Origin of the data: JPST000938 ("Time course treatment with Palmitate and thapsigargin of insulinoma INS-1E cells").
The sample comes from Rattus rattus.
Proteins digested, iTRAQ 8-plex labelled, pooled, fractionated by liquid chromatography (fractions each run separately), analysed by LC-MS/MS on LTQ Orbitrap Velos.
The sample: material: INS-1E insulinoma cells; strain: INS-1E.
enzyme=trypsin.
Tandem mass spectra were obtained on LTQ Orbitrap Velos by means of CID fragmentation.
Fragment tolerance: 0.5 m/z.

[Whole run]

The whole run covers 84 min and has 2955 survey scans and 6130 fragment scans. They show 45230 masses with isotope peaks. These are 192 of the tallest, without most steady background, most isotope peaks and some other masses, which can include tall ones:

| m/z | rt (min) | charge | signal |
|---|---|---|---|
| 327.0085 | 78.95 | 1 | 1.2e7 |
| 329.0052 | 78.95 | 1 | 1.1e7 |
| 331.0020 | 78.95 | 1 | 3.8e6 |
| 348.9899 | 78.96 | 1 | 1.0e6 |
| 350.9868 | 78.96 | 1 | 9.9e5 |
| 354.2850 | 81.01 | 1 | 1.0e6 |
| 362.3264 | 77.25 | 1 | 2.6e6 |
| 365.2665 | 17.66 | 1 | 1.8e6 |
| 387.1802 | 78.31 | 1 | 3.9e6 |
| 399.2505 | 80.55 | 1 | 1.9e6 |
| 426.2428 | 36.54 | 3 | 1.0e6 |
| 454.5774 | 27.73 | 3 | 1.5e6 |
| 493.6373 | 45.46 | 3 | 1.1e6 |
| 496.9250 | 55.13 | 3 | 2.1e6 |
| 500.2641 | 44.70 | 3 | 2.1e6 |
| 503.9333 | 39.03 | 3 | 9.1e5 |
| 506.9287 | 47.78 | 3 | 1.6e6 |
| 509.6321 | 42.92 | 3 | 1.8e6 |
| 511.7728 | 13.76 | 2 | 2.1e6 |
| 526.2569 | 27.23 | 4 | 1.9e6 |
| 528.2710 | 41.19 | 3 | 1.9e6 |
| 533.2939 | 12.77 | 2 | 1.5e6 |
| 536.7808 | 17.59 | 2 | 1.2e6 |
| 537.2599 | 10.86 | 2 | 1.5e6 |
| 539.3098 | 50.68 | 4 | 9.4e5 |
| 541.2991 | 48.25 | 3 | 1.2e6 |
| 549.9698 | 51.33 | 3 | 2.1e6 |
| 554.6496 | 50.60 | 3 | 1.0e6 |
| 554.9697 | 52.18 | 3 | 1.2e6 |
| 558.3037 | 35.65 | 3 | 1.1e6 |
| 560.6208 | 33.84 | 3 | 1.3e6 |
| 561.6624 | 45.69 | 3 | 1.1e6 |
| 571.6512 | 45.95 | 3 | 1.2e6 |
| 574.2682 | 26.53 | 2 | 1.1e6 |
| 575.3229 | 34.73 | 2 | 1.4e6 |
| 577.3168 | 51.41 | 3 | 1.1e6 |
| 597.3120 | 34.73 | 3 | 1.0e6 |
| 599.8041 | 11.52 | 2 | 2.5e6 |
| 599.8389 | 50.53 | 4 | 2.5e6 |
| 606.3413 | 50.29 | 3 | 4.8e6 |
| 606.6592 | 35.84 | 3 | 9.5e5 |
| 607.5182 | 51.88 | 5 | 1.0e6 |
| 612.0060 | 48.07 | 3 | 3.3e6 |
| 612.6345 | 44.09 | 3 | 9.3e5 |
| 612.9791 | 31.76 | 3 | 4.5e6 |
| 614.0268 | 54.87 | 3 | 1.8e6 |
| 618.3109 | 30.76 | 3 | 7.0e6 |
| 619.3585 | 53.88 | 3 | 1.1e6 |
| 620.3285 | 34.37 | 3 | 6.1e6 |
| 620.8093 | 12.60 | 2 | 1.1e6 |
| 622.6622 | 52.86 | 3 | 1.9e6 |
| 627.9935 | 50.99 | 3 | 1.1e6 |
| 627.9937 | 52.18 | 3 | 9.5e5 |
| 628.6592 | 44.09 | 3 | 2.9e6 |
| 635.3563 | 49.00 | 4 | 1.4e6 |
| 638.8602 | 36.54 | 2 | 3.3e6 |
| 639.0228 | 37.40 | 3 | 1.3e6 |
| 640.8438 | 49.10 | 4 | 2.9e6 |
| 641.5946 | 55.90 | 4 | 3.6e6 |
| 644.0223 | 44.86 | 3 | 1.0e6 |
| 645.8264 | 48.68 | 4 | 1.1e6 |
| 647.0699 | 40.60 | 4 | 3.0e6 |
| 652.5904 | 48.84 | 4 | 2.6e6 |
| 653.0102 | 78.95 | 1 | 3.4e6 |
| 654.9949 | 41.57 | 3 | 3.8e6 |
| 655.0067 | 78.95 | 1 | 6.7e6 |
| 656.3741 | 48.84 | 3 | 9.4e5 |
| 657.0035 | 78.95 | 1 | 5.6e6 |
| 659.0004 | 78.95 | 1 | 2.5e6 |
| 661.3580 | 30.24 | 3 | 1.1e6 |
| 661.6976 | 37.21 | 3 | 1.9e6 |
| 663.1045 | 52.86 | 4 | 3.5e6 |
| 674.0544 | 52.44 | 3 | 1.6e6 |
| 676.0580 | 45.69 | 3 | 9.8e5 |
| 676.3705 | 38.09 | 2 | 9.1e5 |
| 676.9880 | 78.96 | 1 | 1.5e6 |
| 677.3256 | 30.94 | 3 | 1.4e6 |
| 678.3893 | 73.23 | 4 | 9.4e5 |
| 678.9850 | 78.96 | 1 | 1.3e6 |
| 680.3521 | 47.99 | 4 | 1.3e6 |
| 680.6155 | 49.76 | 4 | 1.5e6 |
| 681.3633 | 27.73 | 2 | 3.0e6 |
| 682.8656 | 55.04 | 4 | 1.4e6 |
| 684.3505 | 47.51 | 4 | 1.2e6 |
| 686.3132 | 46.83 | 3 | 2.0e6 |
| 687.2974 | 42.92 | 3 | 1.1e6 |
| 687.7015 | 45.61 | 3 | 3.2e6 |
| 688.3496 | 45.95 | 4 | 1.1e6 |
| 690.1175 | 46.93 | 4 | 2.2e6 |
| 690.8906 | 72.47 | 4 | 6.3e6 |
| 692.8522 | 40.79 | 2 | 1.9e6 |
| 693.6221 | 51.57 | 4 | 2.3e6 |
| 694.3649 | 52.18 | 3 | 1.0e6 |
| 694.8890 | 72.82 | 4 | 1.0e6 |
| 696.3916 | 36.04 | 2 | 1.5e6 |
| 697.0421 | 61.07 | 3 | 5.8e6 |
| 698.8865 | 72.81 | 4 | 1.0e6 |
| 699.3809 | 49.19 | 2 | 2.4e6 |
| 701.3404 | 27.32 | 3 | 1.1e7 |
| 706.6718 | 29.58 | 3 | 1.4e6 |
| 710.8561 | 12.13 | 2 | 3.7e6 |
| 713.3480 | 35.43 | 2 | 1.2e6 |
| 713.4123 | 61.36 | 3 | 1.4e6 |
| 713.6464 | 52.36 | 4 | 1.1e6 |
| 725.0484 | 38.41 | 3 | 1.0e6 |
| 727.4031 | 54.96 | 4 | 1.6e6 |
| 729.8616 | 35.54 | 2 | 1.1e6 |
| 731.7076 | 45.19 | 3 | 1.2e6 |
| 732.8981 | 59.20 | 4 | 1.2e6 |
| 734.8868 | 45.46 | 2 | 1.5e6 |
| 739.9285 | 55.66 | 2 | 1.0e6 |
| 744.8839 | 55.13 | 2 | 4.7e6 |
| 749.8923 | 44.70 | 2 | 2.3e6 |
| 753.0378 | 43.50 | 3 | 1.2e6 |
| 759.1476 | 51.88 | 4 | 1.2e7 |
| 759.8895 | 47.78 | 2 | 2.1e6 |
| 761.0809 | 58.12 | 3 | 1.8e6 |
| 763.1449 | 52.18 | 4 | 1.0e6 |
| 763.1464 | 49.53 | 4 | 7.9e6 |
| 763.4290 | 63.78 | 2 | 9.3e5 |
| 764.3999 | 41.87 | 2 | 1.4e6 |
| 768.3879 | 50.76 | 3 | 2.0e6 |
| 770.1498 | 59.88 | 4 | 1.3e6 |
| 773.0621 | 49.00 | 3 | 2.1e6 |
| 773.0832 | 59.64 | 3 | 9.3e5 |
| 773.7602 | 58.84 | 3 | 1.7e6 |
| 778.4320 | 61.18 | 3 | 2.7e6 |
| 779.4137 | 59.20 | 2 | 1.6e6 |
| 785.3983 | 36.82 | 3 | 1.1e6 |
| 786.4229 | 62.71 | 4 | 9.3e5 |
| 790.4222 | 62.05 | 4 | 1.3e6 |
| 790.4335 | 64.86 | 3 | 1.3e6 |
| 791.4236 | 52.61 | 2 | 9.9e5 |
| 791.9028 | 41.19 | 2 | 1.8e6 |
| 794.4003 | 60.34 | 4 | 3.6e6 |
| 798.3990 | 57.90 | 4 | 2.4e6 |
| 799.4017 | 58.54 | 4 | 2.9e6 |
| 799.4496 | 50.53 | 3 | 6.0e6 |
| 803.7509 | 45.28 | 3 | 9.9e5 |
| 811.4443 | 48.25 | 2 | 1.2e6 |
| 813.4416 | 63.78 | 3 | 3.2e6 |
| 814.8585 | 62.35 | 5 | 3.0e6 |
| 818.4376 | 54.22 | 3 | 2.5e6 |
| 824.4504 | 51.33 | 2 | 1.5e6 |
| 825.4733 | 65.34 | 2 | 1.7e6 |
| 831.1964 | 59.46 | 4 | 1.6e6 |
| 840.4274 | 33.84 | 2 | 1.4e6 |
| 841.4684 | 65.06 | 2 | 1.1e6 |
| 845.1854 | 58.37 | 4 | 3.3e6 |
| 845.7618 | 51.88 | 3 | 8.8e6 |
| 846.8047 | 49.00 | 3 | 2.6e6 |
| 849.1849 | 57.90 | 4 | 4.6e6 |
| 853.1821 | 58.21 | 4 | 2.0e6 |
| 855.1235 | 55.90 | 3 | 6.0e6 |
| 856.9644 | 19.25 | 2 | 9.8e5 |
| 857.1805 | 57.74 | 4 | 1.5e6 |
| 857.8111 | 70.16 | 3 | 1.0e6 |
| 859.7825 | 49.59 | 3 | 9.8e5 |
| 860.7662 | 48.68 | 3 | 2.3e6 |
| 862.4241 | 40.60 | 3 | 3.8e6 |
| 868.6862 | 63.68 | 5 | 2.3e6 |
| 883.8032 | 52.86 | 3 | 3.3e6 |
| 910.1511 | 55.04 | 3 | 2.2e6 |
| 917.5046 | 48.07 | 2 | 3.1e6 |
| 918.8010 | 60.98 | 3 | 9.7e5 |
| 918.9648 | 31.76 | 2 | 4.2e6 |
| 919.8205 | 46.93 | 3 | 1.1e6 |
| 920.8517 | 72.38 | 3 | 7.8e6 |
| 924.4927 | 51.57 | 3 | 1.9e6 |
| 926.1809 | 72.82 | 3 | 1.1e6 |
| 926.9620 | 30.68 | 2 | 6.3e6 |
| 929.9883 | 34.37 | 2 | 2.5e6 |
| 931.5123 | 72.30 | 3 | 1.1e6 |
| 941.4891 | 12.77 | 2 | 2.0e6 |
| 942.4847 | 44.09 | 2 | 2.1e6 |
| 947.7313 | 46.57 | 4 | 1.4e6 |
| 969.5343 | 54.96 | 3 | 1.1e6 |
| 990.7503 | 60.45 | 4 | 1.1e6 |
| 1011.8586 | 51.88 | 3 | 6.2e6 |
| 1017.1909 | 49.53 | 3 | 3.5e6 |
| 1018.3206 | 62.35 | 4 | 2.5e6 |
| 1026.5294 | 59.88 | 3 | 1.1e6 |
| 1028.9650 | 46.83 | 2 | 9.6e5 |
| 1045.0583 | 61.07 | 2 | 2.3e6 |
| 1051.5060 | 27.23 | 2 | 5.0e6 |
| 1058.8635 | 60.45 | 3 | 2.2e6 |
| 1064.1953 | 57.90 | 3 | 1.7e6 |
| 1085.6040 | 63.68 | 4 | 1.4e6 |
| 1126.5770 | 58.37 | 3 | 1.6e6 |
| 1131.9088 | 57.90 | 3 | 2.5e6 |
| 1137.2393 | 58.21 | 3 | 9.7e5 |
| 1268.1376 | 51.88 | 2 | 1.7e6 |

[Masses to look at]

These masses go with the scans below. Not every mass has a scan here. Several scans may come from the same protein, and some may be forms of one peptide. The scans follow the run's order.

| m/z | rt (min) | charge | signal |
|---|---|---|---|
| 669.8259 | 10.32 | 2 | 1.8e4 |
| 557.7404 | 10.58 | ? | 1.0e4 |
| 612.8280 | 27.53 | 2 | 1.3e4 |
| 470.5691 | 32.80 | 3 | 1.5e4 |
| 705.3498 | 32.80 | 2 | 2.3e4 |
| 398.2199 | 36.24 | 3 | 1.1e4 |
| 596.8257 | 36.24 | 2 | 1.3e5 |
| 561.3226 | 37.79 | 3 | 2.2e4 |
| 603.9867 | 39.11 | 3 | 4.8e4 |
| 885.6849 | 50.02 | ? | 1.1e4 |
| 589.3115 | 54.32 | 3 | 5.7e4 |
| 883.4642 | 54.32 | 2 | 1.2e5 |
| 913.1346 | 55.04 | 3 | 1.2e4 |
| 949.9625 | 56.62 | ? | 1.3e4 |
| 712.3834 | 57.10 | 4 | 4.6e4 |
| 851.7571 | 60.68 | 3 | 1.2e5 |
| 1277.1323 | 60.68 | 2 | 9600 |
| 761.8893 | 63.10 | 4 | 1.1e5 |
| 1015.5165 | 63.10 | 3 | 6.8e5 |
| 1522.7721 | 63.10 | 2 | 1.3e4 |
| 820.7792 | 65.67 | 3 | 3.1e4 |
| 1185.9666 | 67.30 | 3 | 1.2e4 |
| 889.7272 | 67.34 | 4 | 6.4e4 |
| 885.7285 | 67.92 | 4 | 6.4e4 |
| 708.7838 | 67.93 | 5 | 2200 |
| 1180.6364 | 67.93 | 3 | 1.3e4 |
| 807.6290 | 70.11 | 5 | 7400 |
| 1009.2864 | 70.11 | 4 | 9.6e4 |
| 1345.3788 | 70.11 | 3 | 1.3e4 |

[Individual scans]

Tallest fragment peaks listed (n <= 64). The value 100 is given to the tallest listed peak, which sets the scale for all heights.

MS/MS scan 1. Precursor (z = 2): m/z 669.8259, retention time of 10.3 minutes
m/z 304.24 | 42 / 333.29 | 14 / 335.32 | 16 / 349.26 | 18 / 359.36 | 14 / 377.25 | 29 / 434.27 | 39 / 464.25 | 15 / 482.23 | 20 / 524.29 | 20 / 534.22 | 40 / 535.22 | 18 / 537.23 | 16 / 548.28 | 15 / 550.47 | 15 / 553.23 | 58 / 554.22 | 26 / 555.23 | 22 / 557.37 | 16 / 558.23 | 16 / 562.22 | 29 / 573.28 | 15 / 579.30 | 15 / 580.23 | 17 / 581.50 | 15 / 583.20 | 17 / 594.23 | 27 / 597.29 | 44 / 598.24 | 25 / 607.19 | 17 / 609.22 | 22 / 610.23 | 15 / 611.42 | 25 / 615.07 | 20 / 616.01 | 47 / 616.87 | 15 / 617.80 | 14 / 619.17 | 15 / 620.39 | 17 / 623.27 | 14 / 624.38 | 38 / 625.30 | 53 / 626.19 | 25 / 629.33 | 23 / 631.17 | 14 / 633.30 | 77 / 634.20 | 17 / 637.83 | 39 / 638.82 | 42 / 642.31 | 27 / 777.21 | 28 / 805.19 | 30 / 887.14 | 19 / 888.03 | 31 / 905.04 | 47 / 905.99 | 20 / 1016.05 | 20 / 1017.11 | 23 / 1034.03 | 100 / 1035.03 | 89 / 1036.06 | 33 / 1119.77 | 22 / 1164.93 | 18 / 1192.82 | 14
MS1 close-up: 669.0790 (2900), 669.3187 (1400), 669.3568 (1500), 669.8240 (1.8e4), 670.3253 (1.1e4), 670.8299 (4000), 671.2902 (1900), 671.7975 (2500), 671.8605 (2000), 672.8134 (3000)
Possible identities:
1. (itraq8)-EQNETEER: 99%
Protein: Zinc finger protein 638 (Zfp638, A0ABK0LYF2, Rattus norvegicus)
Fragment annotation:
  304.24 y_2
  434.27 b_1
  534.22 y_4 or a_2
  562.22 b_2
  777.21 y_6
  805.19 b_4
  905.04 y_7
  905.99 y_7 M+1

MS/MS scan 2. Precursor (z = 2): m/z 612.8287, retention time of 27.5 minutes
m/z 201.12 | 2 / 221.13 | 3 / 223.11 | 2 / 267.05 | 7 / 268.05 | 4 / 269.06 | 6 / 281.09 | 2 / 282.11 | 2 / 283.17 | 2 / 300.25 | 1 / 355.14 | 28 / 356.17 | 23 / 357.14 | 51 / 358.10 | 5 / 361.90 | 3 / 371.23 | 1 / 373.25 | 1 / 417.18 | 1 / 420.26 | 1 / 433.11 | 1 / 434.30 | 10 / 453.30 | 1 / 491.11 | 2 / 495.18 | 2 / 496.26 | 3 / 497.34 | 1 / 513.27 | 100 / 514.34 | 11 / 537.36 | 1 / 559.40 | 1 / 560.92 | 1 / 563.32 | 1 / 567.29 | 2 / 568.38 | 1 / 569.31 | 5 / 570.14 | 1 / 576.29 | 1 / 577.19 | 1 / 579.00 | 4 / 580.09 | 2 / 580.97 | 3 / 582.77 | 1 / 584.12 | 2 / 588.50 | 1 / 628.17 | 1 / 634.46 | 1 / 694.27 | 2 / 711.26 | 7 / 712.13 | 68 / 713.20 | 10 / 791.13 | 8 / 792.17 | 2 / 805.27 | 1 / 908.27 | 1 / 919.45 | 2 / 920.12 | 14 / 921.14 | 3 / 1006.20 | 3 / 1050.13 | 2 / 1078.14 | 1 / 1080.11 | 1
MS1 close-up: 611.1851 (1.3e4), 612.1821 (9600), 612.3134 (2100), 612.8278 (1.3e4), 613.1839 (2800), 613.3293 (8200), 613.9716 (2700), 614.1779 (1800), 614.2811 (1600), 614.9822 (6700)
Possible identities:
1. (itraq8)-EYDPVAAR: 99%
Protein: Microtubule-associated protein RP/EB family member 1 (Mapre1, Q66HR2, Rattus norvegicus)
Fragment annotation:
  434.30 b_1
  495.18 y_5-18
  496.26 y_5-17
  497.34 y_5-17 M+1
  513.27 y_5
  514.34 y_5 M+1
  569.31 a_2
  712.13 b_3
  713.20 b_3 M+1
  791.13 y_7
  792.17 y_7 M+1

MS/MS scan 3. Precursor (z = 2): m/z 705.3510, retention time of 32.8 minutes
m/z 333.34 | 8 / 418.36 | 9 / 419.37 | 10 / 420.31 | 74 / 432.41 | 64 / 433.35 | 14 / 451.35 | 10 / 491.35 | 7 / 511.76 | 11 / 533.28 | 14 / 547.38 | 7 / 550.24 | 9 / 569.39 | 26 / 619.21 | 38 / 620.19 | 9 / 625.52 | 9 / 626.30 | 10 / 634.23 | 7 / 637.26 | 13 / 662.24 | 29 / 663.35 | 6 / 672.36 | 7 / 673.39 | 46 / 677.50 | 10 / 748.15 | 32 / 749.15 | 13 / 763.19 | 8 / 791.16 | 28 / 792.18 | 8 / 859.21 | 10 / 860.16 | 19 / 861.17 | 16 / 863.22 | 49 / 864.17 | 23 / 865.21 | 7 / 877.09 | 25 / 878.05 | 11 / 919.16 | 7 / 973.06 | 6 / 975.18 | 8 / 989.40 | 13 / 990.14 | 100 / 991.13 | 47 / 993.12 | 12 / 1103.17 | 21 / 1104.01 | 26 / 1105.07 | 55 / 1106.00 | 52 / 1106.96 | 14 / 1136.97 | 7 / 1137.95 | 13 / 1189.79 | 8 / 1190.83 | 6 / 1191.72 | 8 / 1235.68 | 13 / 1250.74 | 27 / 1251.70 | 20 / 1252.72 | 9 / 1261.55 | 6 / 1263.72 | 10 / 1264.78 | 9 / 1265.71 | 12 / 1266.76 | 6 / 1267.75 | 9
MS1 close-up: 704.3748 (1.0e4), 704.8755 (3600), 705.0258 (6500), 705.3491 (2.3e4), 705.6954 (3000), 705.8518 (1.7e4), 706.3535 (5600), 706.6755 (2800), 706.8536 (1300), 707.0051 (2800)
Possible identities:
1. (itraq8)-QWEETQER: 99%
Protein: A disintegrin and metalloproteinase with thrombospondin motifs 5 (Adamts5, Q6TY19, Rattus norvegicus)
Fragment annotation:
  432.41 y_3
  533.28 y_4
  619.21 b_2
  620.19 b_2 M+1
  662.24 y_5
  663.35 y_5 M+1
  748.15 b_3
  749.15 b_3 M+1
  791.16 y_6
  792.18 y_6 M+1
  1235.68 b_7

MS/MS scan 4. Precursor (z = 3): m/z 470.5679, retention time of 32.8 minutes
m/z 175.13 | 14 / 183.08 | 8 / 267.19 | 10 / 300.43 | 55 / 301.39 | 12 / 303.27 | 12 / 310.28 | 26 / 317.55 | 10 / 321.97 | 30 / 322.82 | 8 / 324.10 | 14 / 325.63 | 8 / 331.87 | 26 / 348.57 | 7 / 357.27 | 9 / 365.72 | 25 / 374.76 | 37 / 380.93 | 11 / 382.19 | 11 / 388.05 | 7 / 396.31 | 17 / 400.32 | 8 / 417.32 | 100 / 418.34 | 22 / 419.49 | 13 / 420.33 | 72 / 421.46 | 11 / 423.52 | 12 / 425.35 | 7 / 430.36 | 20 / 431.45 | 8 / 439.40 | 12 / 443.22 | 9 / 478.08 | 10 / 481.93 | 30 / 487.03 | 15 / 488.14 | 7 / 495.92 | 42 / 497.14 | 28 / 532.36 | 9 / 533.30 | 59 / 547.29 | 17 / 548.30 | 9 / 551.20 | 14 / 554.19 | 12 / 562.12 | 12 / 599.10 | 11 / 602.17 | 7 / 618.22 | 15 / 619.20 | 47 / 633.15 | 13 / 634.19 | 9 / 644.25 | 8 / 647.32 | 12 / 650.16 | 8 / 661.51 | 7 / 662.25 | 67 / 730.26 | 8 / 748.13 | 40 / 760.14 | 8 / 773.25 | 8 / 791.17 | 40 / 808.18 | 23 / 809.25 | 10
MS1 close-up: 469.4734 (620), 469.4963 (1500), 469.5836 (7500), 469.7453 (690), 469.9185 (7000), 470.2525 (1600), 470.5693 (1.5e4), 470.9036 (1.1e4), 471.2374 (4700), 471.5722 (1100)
The same neutral mass as scan 3, in a different charge state and at about the same time. The peaks in common include scan 3's b_2, b_3, y_4, y_5 and y_6.
Possible identities:
1. (itraq8)-QWEETQER: 90%
Protein: A disintegrin and metalloproteinase with thrombospondin motifs 5 (Adamts5, Q6TY19, Rattus norvegicus)
Fragment annotation:
  175.13 y_1
  267.19 y_4^2+
  331.87 y_5^2+
  396.31 y_6^2+
  439.40 b_4^2+
  533.30 y_4
  602.17 b_2-17
  618.22 b_7^2+
  619.20 b_2
  644.25 y_5-18
  662.25 y_5
  730.26 b_3-18
  748.13 b_3
  773.25 y_6-18
  791.17 y_6

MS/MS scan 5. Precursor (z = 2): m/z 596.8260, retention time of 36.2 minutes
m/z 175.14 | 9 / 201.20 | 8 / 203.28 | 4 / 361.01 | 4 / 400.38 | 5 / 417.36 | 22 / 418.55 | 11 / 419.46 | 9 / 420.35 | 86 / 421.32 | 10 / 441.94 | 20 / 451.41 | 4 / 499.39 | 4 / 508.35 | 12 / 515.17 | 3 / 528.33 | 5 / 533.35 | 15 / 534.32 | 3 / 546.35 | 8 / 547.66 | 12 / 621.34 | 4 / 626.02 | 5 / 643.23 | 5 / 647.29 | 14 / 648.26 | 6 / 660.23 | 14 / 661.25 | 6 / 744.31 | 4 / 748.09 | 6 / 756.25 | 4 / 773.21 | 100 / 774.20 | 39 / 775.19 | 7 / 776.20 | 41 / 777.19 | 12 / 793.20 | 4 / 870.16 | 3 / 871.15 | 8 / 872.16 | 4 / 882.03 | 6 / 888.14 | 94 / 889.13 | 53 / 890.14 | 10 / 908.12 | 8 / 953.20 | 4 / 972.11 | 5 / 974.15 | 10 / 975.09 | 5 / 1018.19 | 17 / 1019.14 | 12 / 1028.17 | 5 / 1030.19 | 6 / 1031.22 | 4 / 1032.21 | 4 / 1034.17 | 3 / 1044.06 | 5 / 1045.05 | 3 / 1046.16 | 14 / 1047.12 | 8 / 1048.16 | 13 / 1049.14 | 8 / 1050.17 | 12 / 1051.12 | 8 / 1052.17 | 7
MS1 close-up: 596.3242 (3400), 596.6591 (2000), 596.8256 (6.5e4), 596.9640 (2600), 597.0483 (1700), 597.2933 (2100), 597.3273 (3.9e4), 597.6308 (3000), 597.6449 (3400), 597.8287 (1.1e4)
Possible identities:
1. (itraq8)-DLNELER: 99%
Protein: Threonine aldolase 1 (Tha1, M0R6H1, Rattus norvegicus)
Fragment annotation:
  175.14 y_1
  417.36 y_3
  420.35 b_1
  421.32 b_1 M+1
  515.17 b_2-18
  528.33 y_4-18
  533.35 b_2
  534.32 b_2 M+1
  546.35 y_4
  643.23 y_5-17
  647.29 b_3
  648.26 b_3 M+1
  660.23 y_5
  661.25 y_5 M+1
  756.25 y_6-17
  773.21 y_6
  774.20 y_6 M+1
  776.20 b_4
  777.19 b_4 M+1

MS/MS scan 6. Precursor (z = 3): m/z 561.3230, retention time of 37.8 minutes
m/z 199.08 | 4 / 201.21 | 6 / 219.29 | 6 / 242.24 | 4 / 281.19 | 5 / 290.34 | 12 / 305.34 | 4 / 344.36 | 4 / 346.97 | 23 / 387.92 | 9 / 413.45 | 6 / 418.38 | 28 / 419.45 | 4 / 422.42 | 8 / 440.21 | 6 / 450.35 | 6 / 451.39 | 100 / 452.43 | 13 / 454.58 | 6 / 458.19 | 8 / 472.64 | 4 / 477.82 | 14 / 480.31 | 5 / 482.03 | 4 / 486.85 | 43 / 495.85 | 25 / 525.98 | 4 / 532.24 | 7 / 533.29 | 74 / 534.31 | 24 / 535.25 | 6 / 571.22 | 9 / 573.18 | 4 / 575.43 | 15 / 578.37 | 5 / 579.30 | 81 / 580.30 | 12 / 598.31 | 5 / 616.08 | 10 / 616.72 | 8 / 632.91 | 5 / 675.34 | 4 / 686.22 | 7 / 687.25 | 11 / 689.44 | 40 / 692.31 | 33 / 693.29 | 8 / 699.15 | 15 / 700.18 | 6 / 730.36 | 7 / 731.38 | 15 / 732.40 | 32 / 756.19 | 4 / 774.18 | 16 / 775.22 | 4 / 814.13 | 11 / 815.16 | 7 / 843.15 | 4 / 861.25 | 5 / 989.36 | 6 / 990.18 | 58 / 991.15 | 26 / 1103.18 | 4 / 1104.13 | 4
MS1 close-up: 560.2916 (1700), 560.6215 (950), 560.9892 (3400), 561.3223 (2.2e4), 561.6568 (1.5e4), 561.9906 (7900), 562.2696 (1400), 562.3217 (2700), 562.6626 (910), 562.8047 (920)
Possible identities:
1. (itraq8)-LDPGSSELQK(itraq8): 99%
Protein: Fatty acid synthase (Fasn, P12785, Rattus norvegicus)
Fragment annotation:
  290.34 y_2^2+
  346.97 y_3^2+
  387.92 b_5^2+
  418.38 b_1
  419.45 b_1 M+1
  422.42 b_6-18^2+
  451.39 y_1
  452.43 y_1 M+1
  454.58 y_5^2+
  486.85 b_7-18^2+
  495.85 b_7^2+
  533.29 b_2
  534.31 b_2 M+1
  575.43 y_8^2+
  579.30 y_2
  580.30 y_2 M+1
  616.08 b_9^2+
  632.91 y_9^2+
  675.34 y_3-17
  687.25 b_4
  692.31 y_3
  693.29 y_3 M+1
  774.18 b_5
  775.22 b_5 M+1
  861.25 b_6
  990.18 b_7
  991.15 b_7 M+1

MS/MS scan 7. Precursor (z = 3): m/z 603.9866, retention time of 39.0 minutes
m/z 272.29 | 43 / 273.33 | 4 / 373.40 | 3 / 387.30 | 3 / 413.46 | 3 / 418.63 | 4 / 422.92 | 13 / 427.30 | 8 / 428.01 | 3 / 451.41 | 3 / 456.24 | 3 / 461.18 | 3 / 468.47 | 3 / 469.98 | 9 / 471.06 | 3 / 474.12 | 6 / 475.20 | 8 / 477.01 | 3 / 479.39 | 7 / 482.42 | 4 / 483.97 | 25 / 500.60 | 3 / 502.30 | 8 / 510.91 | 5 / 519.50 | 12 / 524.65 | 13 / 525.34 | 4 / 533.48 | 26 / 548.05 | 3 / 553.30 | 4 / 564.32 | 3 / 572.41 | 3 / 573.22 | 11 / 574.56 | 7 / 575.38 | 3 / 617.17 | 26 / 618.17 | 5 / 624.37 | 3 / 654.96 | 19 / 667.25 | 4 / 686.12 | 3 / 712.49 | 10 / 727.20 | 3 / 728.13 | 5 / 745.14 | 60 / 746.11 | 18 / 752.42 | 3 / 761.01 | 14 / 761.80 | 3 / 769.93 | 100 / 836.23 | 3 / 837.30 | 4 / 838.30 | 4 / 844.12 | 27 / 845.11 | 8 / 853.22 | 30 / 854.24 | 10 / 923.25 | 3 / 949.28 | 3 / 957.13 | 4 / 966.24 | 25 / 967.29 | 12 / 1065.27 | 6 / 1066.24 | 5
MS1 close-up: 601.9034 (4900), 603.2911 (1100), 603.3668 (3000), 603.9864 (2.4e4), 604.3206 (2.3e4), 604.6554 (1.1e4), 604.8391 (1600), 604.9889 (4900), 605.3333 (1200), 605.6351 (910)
Possible identities:
1. VRILANGEIVQDDDPR: 99%
Protein: Similar to RIKEN cDNA 2010107G23 (Predicted), isoform CRA_a (Fam241b, F7EPJ6, Rattus norvegicus)
Fragment annotation:
  272.29 y_2
  422.92 y_7^2+
  427.30 b_8^2+
  483.97 b_9^2+ or y_4-18
  524.65 b_10-17^2+ or b_10-18^2+
  533.48 b_10^2+
  553.30 b_5
  617.17 y_5
  618.17 y_5 M+1
  654.96 b_12^2+
  667.25 b_6
  712.49 b_13^2+ or y_13-18^2+
  727.20 y_6-18
  728.13 y_6-17
  745.14 y_6
  746.11 y_6 M+1
  761.01 b_14-18^2+
  769.93 b_14^2+
  844.12 y_7
  845.11 y_7 M+1
  853.22 b_8
  854.24 b_8 M+1
  966.24 b_9
  967.29 b_9 M+1

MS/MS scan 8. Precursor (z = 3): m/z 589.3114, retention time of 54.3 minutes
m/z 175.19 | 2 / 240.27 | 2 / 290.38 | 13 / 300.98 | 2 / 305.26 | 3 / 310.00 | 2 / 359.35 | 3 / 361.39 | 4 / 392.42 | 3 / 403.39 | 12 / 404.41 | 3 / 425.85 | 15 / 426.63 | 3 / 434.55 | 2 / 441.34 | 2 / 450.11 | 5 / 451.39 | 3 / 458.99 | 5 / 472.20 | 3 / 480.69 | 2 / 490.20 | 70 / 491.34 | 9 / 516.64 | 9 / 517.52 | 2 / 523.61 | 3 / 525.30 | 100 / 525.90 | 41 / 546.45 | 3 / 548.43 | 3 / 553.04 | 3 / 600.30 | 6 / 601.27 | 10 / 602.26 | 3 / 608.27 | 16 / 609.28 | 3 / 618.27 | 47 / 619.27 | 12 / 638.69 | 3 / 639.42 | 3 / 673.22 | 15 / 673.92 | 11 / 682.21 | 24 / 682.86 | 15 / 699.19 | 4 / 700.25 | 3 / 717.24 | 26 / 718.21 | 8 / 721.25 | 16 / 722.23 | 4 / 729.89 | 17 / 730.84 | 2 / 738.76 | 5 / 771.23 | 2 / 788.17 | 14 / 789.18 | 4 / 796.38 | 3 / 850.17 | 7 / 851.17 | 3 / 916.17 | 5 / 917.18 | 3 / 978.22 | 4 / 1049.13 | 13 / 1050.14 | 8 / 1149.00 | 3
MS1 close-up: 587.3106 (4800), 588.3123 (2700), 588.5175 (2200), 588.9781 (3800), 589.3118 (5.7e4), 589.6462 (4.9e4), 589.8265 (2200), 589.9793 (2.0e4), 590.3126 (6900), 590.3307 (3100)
Possible identities:
1. (itraq8)-SSEIEQAVQSLDR: 99%
Protein: Actin-related protein 2/3 complex subunit 5-like protein (Arpc5l, A1L108, Rattus norvegicus)
Fragment annotation:
  175.19 y_1
  359.35 y_6^2+
  403.39 y_3
  404.41 y_3 M+1
  425.85 b_5^2+
  472.20 y_4-18
  490.20 y_4
  491.34 y_4 M+1
  516.64 b_7-18^2+ or b_7-17^2+
  525.30 b_7^2+
  600.30 y_5-18
  601.27 y_5-17
  602.26 y_5-17 M+1
  608.27 b_3
  609.28 b_3 M+1
  618.27 y_5
  619.27 y_5 M+1
  638.69 b_9^2+
  673.22 b_10-18^2+
  682.21 b_10^2+
  717.24 y_6
  718.21 y_6 M+1
  721.25 b_4
  722.23 b_4 M+1
  729.89 b_11-18^2+
  738.76 b_11^2+
  788.17 y_7
  789.18 y_7 M+1
  796.38 b_12^2+

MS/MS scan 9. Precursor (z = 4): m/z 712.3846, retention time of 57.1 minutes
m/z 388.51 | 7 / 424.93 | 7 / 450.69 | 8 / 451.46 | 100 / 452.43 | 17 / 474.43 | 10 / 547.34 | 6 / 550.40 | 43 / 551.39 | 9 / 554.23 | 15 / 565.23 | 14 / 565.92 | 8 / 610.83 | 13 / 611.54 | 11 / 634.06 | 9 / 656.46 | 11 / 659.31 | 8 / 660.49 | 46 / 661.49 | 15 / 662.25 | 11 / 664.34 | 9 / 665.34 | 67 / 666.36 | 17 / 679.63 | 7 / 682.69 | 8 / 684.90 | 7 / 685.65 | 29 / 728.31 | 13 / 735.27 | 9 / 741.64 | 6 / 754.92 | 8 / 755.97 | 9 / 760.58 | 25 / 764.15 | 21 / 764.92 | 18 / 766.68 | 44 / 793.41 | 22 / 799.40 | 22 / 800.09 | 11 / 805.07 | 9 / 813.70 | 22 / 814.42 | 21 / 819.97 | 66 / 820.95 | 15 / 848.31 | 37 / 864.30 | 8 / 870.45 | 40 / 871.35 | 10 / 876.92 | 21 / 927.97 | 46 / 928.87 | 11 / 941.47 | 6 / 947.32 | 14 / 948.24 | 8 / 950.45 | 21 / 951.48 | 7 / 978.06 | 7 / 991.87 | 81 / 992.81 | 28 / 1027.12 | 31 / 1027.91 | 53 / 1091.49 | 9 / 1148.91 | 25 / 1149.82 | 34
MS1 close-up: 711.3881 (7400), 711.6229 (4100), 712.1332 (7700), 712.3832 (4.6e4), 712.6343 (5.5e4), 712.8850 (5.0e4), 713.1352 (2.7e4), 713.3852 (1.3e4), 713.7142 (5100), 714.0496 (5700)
Possible identities:
1. (itraq8)-VTDDLVC(cam)LVYRTDQAQDVK(itraq8): 99%
Protein: Signal recognition particle 9 kDa protein (Srp9, A6JGK9, Rattus norvegicus)
Fragment annotation:
  424.93 b_5^2+
  451.46 y_1
  452.43 y_1 M+1
  550.40 y_2
  551.39 y_2 M+1
  660.49 b_9^2+
  665.34 y_3
  666.36 y_3 M+1
  735.27 b_4
  793.41 y_4
  814.42 y_11^2+
  819.97 b_11^2+
  848.31 b_5
  864.30 y_5
  870.45 y_12^2+ or b_12^2+
  927.97 b_13^2+
  941.47 y_13-18^2+
  947.32 b_6
  948.24 b_6 M+1
  950.45 y_13^2+
  991.87 b_14^2+
  1027.91 b_15^2+
  1091.49 b_16^2+
  1148.91 b_17^2+

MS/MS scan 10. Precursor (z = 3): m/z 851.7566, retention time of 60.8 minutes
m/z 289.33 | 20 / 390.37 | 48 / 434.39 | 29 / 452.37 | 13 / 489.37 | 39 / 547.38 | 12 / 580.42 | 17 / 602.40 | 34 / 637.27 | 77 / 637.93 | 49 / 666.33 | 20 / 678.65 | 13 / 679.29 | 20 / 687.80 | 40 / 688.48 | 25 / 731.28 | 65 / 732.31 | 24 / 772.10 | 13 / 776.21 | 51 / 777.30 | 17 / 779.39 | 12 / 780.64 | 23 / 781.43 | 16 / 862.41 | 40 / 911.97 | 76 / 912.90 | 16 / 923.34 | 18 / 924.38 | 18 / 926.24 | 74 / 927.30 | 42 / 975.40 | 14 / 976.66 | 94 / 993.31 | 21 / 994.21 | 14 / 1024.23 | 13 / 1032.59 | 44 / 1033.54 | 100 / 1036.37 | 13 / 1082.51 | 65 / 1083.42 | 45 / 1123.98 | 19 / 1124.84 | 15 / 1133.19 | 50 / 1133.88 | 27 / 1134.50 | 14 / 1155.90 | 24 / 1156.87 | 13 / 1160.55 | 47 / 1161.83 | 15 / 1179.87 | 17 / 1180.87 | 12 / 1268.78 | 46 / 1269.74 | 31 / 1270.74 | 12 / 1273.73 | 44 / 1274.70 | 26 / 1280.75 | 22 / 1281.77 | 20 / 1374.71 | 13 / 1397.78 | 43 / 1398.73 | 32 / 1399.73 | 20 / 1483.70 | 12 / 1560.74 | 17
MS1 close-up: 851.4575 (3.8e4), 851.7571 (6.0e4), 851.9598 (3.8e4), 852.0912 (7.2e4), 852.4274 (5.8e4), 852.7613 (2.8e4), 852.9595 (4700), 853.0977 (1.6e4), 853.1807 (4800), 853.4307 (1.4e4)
Possible identities:
1. (itraq8)-FQM(ox)FDGNITGEYVELVTNR: 99%
Protein: Activator of HSP90 ATPase homolog 2 (Ahsa2, A0A8I6ACS3, Rattus norvegicus)
Fragment annotation:
  289.33 y_2
  390.37 y_3
  452.37 b_1
  489.37 y_4
  580.42 b_2
  602.40 y_5
  687.80 b_9^2+
  731.28 y_6
  732.31 y_6 M+1
  772.10 b_11-18^2+
  862.41 b_12^2+
  911.97 b_13^2+
  976.66 b_14^2+
  1024.23 b_15-18^2+
  1082.51 b_16^2+
  1133.19 b_17^2+
  1160.55 b_7
  1273.73 b_8
  1274.70 b_8 M+1
  1280.75 y_11
  1281.77 y_11 M+1
  1374.71 b_9
  1560.74 b_11

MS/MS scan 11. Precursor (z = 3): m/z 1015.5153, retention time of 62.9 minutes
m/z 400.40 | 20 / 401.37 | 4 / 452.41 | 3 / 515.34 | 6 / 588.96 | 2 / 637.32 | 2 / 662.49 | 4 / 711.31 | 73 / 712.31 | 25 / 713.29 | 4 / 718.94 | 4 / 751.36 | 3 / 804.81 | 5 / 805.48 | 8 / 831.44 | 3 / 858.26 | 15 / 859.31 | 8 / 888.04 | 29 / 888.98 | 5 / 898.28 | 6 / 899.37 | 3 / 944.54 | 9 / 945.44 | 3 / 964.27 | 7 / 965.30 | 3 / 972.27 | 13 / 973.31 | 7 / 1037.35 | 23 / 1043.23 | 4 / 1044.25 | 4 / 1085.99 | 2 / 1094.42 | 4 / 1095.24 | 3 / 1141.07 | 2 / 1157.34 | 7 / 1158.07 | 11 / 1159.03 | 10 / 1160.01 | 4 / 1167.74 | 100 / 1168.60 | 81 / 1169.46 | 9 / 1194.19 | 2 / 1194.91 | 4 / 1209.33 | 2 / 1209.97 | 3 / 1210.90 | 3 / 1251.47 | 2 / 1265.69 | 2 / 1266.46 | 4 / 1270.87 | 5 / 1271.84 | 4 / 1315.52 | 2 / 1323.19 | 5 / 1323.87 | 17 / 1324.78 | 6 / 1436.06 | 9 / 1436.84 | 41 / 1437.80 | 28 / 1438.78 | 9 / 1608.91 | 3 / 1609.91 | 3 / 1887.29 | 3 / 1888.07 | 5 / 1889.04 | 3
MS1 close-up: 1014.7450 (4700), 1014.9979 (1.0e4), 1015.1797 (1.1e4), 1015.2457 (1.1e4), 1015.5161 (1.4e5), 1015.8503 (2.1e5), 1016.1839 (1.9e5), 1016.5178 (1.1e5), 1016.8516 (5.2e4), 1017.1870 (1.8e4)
Possible identities:
1. (itraq8)-M(ox)YSYVTEELPQLINANFPVDPQR: 99%
Protein: S-formylglutathione hydrolase (Esd, B0BNE5, Rattus norvegicus)
Fragment annotation:
  400.40 y_3
  401.37 y_3 M+1
  515.34 y_4
  711.31 y_6
  712.31 y_6 M+1
  804.81 y_14^2+
  831.44 b_11^2+
  858.26 y_7
  859.31 y_7 M+1
  888.04 b_12^2+
  944.54 b_13^2+
  964.27 b_5
  965.30 b_5 M+1
  972.27 y_8
  973.31 y_8 M+1
  1037.35 b_15^2+ or a_6
  1157.34 y_10
  1167.74 b_17^2+
  1265.69 b_19^2+
  1323.19 b_20^2+
  1436.06 b_22^2+
  1436.84 b_9
  1437.80 b_9 M+1
  1608.91 y_14
  1609.91 y_14 M+1
  1888.07 b_13
  1889.04 b_13 M+1

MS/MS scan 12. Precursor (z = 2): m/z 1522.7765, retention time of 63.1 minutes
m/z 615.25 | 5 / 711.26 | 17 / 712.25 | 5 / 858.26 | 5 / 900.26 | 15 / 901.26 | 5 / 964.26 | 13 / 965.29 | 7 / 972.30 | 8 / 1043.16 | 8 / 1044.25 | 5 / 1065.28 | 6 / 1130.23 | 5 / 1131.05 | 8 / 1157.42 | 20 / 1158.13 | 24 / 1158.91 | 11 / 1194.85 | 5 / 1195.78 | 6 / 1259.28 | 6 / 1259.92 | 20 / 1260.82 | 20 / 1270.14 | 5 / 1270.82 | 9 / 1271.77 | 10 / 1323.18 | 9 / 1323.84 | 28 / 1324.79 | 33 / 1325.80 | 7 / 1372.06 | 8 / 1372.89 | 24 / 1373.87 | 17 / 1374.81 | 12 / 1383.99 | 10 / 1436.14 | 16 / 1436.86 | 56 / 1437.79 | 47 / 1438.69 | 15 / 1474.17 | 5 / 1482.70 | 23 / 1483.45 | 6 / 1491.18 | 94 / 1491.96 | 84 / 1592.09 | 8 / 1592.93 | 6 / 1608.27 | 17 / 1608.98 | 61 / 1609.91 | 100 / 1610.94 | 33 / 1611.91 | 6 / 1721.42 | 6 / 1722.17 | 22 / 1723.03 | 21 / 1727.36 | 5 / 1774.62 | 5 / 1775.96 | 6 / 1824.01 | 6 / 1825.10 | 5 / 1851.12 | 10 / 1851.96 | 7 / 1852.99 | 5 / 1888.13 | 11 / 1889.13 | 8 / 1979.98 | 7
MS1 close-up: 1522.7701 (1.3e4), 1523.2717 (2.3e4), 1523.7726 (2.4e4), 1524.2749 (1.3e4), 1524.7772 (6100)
The same neutral mass as scan 11, in a different charge state and at about the same time. The peaks in common include that scan's b_9, b_13, y_6, y_10 and y_14.
Possible identities:
1. (itraq8)-M(ox)YSYVTEELPQLINANFPVDPQR: 90%
Protein: S-formylglutathione hydrolase (Esd, B0BNE5, Rattus norvegicus)
Fragment annotation:
  615.25 b_2
  711.26 y_6
  712.25 y_6 M+1
  1157.42 y_10
  1194.85 b_7
  1270.82 y_11
  1323.84 b_8
  1383.99 y_12
  1436.86 b_9
  1437.79 b_9 M+1
  1608.98 y_14
  1722.17 y_15
  1723.03 y_15 M+1
  1851.12 y_16
  1851.96 y_16 M+1
  1888.13 b_13
  1889.13 b_13 M+1
  1979.98 y_17

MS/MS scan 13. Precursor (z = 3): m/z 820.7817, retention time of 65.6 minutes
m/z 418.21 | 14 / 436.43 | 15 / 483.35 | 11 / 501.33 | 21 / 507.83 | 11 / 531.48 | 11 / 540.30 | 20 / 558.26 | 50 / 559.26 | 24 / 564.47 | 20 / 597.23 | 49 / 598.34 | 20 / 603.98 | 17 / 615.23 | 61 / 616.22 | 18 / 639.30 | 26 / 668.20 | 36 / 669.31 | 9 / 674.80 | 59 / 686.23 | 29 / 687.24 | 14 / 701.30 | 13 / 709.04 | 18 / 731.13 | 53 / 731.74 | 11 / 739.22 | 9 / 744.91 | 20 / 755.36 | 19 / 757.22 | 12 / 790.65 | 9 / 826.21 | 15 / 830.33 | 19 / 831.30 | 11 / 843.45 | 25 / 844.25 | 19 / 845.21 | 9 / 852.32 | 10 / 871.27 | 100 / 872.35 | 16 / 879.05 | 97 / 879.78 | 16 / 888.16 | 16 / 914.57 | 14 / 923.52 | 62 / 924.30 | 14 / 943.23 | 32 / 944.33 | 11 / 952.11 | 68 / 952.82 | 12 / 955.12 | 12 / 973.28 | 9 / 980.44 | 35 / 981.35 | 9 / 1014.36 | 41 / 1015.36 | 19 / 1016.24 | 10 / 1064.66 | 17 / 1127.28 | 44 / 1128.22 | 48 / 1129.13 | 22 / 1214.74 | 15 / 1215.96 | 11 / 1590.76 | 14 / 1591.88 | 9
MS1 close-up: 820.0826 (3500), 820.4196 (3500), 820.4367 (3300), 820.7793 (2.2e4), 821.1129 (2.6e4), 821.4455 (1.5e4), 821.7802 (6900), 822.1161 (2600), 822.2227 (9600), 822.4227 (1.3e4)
Possible identities:
1. (itraq8)-LLGLELALSSDAESAAGGPAGTR: 99%
Protein: Microtubule crosslinking factor 2 (Mtcl2, A0A8I5ZZ05, Rattus norvegicus)
Fragment annotation:
  418.21 b_1
  501.33 y_5
  558.26 y_6
  559.26 y_6 M+1
  615.23 y_7
  616.22 y_7 M+1
  686.23 y_8
  687.24 y_8 M+1
  701.30 b_4
  709.04 b_11^2+
  739.22 y_9-18
  757.22 y_9
  830.33 b_5
  831.30 b_5 M+1
  843.45 b_14-18^2+
  852.32 b_14^2+
  879.05 b_15-18^2+
  888.16 b_15^2+
  914.57 b_16-18^2+
  923.52 b_16^2+
  943.23 b_17-18^2+ or b_6
  952.11 b_17^2+
  973.28 y_11
  980.44 b_18^2+
  1014.36 b_7
  1015.36 b_7 M+1
  1064.66 b_20^2+
  1214.74 b_9

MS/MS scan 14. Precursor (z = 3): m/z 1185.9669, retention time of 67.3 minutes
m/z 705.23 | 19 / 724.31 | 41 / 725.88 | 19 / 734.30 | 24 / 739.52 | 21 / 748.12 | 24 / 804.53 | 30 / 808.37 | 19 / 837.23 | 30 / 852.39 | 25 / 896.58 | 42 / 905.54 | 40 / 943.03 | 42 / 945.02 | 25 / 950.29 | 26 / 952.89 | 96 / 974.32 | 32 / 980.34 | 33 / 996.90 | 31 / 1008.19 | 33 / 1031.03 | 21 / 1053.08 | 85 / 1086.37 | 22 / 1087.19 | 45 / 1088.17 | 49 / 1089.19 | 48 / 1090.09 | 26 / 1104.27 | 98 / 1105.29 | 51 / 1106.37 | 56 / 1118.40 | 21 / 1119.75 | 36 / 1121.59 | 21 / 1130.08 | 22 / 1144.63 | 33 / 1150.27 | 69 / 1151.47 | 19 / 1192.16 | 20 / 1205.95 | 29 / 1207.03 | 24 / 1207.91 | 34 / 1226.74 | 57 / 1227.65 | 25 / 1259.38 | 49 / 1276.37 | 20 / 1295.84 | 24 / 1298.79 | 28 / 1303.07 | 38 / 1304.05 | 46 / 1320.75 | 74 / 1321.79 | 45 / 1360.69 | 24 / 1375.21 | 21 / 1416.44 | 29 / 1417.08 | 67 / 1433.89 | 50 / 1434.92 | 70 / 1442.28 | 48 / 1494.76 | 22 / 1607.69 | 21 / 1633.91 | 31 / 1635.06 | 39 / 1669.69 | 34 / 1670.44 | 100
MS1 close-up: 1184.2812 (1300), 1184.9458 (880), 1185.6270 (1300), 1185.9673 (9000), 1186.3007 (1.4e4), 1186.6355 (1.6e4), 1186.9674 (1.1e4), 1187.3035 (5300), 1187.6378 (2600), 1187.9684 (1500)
Possible identities:
1. (itraq8)-FM(diox)C(cam)AQLPNPVLDSISIIDTPGILSGEK(itraq8): 85%
Protein: EH domain-containing protein 1 (Ehd1, Q641Z6, Rattus norvegicus)
Fragment annotation:
  724.31 y_4
  808.37 y_13-18^2+
  837.23 y_5
  896.58 b_13-18^2+
  905.54 b_13^2+
  950.29 y_6
  974.32 b_5
  1053.08 b_16-18^2+
  1118.40 b_17^2+
  1130.08 y_19^2+
  1226.74 b_19^2+
  1304.05 b_21^2+
  1320.75 y_10
  1321.79 y_10 M+1
  1360.69 b_22^2+
  1417.08 b_23^2+
  1433.89 y_11
  1494.76 b_10
  1607.69 b_11
  1633.91 y_13
  1635.06 y_13 M+1

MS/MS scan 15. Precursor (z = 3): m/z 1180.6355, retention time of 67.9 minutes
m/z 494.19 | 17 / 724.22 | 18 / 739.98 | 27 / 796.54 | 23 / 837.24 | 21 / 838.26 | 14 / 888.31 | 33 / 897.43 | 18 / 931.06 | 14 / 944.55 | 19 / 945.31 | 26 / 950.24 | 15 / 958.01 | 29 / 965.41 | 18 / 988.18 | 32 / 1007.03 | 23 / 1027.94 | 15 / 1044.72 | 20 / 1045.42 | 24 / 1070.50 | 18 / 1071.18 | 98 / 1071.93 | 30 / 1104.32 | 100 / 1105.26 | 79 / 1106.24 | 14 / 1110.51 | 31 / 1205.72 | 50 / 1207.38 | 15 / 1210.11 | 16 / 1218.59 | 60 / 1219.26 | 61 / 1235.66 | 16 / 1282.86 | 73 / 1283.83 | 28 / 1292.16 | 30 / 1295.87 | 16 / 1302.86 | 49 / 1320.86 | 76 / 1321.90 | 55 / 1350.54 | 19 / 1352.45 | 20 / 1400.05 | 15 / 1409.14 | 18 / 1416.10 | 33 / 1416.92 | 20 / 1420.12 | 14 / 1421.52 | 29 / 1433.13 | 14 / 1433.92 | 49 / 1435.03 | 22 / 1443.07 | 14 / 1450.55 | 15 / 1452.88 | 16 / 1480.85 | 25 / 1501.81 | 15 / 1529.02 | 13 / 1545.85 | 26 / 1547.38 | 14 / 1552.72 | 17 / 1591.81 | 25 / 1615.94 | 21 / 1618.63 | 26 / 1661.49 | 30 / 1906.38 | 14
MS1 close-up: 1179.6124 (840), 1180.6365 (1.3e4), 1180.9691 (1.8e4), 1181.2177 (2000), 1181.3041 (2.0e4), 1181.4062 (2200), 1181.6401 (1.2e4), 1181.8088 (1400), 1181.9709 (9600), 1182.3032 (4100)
Against scan 14, this peptide measures about 15.99 Da lighter. Recurring here: that scan's y_10 and y_11. Moved by the same mass, divided by the ion's charge: scan 14's b_11 to 1591.81, b_13^2+ to 897.43, b_17^2+ to 1110.51, b_19^2+ to 1218.59, b_21^2+ to 1295.87.
Possible identities:
1. (itraq8)-FM(ox)C(cam)AQLPNPVLDSISIIDTPGILSGEK(itraq8): 90%
Protein: EH domain-containing protein 1 (Ehd1, Q641Z6, Rattus norvegicus)
Fragment annotation:
  897.43 b_13^2+
  945.31 b_14-18^2+
  1110.51 b_17^2+
  1205.72 y_9
  1218.59 b_19^2+
  1235.66 y_21^2+
  1282.86 b_8 or y_22-18^2+
  1292.16 y_22^2+
  1295.87 b_21^2+
  1320.86 y_10
  1321.90 y_10 M+1
  1352.45 b_22^2+
  1400.05 b_23-18^2+
  1409.14 b_23^2+
  1433.92 y_11
  1435.03 y_11 M+1
  1480.85 b_25^2+
  1529.02 y_12-18
  1591.81 b_11

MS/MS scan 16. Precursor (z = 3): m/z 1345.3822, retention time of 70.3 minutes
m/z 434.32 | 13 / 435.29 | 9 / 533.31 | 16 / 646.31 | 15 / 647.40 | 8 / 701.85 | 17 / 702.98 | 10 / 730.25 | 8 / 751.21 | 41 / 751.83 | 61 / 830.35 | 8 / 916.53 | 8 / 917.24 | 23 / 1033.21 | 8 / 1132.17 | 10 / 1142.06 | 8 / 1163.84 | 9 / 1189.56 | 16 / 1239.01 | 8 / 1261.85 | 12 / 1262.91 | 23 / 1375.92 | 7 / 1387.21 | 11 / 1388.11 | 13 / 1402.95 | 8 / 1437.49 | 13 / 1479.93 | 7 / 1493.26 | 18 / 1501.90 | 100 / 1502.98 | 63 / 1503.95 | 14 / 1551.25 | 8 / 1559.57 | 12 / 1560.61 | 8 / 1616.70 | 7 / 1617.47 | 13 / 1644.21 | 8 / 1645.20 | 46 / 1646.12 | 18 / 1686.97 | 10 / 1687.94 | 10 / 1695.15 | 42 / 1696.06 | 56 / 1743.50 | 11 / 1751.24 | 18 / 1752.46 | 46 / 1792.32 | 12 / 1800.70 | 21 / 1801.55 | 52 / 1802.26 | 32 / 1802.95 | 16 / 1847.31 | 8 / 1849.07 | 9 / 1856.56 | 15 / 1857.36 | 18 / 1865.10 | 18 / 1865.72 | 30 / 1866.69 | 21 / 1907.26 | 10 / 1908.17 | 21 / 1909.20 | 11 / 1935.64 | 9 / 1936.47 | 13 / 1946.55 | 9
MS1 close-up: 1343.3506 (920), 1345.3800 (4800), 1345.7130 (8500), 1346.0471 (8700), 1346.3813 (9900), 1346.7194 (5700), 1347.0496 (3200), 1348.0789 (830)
Possible identities:
1. (itraq8)-EVLTGNDEVIGQVLSTLESEDVPYTAALTAVRPSR: 90%
Protein: V-type proton ATPase subunit S1 (Atp6ap1, O54715, Rattus norvegicus)
Fragment annotation:
  434.32 b_1
  533.31 b_2
  646.31 b_3
  647.40 b_3 M+1
  701.85 y_13^2+
  751.83 y_14^2+
  917.24 y_17^2+
  1132.17 y_21^2+
  1261.85 b_9
  1387.21 y_26^2+
  1402.95 y_13
  1501.90 y_14
  1502.98 y_14 M+1
  1616.70 y_15
  1644.21 y_31^2+
  1695.15 y_32^2+
  1751.24 y_33^2+ or b_31-18^2+

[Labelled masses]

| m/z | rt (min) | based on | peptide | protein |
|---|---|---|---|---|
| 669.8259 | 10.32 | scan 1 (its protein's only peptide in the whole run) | (itraq8)-EQNETEER | Zfp638 (rests on one peptide) |
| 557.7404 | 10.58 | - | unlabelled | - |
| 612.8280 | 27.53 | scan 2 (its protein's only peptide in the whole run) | (itraq8)-EYDPVAAR | Mapre1 (rests on one peptide) |
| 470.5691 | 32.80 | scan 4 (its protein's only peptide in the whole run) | (itraq8)-QWEETQER | Adamts5 (rests on one peptide) |
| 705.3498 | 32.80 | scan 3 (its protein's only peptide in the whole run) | (itraq8)-QWEETQER | Adamts5 (rests on one peptide) |
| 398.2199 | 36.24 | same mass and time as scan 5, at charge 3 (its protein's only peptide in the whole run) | (itraq8)-DLNELER | Tha1 (rests on one peptide) |
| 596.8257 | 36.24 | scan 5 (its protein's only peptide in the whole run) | (itraq8)-DLNELER | Tha1 (rests on one peptide) |
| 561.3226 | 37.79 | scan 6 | (itraq8)-LDPGSSELQK(itraq8) | Fasn |
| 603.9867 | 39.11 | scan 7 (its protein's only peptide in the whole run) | VRILANGEIVQDDDPR | Fam241b (rests on one peptide) |
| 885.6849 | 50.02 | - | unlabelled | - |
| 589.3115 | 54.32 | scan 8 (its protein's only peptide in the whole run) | (itraq8)-SSEIEQAVQSLDR | Arpc5l (rests on one peptide) |
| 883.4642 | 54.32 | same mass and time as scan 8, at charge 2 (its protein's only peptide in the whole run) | (itraq8)-SSEIEQAVQSLDR | Arpc5l (rests on one peptide) |
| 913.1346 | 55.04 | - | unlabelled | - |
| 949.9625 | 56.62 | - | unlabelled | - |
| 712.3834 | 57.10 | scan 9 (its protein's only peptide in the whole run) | (itraq8)-VTDDLVC(cam)LVYRTDQAQDVK(itraq8) | Srp9 (rests on one peptide) |
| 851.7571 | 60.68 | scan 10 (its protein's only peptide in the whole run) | (itraq8)-FQM(ox)FDGNITGEYVELVTNR | Ahsa2 (rests on one peptide) |
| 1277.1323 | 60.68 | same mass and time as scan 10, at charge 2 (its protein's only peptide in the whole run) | (itraq8)-FQM(ox)FDGNITGEYVELVTNR | Ahsa2 (rests on one peptide) |
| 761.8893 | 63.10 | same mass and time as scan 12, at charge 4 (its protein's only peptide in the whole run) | (itraq8)-M(ox)YSYVTEELPQLINANFPVDPQR | Esd (rests on one peptide) |
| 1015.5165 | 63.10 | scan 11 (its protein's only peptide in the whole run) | (itraq8)-M(ox)YSYVTEELPQLINANFPVDPQR | Esd (rests on one peptide) |
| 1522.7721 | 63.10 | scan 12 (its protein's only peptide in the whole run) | (itraq8)-M(ox)YSYVTEELPQLINANFPVDPQR | Esd (rests on one peptide) |
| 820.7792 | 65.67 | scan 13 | (itraq8)-LLGLELALSSDAESAAGGPAGTR | Mtcl2 |
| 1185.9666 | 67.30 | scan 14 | (itraq8)-FM(diox)C(cam)AQLPNPVLDSISIIDTPGILSGEK(itraq8) | Ehd1 |
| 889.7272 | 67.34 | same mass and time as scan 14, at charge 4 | (itraq8)-FM(diox)C(cam)AQLPNPVLDSISIIDTPGILSGEK(itraq8) | Ehd1 |
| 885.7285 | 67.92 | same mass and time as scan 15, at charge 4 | (itraq8)-FM(ox)C(cam)AQLPNPVLDSISIIDTPGILSGEK(itraq8) | Ehd1 |
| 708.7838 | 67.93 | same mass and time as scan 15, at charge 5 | (itraq8)-FM(ox)C(cam)AQLPNPVLDSISIIDTPGILSGEK(itraq8) | Ehd1 |
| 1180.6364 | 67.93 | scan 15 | (itraq8)-FM(ox)C(cam)AQLPNPVLDSISIIDTPGILSGEK(itraq8) | Ehd1 |
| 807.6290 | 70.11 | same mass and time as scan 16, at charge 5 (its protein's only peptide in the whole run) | (itraq8)-EVLTGNDEVIGQVLSTLESEDVPYTAALTAVRPSR | Atp6ap1 (rests on one peptide) |
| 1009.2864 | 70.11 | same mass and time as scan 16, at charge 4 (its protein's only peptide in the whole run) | (itraq8)-EVLTGNDEVIGQVLSTLESEDVPYTAALTAVRPSR | Atp6ap1 (rests on one peptide) |
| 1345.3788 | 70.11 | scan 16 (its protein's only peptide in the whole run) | (itraq8)-EVLTGNDEVIGQVLSTLESEDVPYTAALTAVRPSR | Atp6ap1 (rests on one peptide) |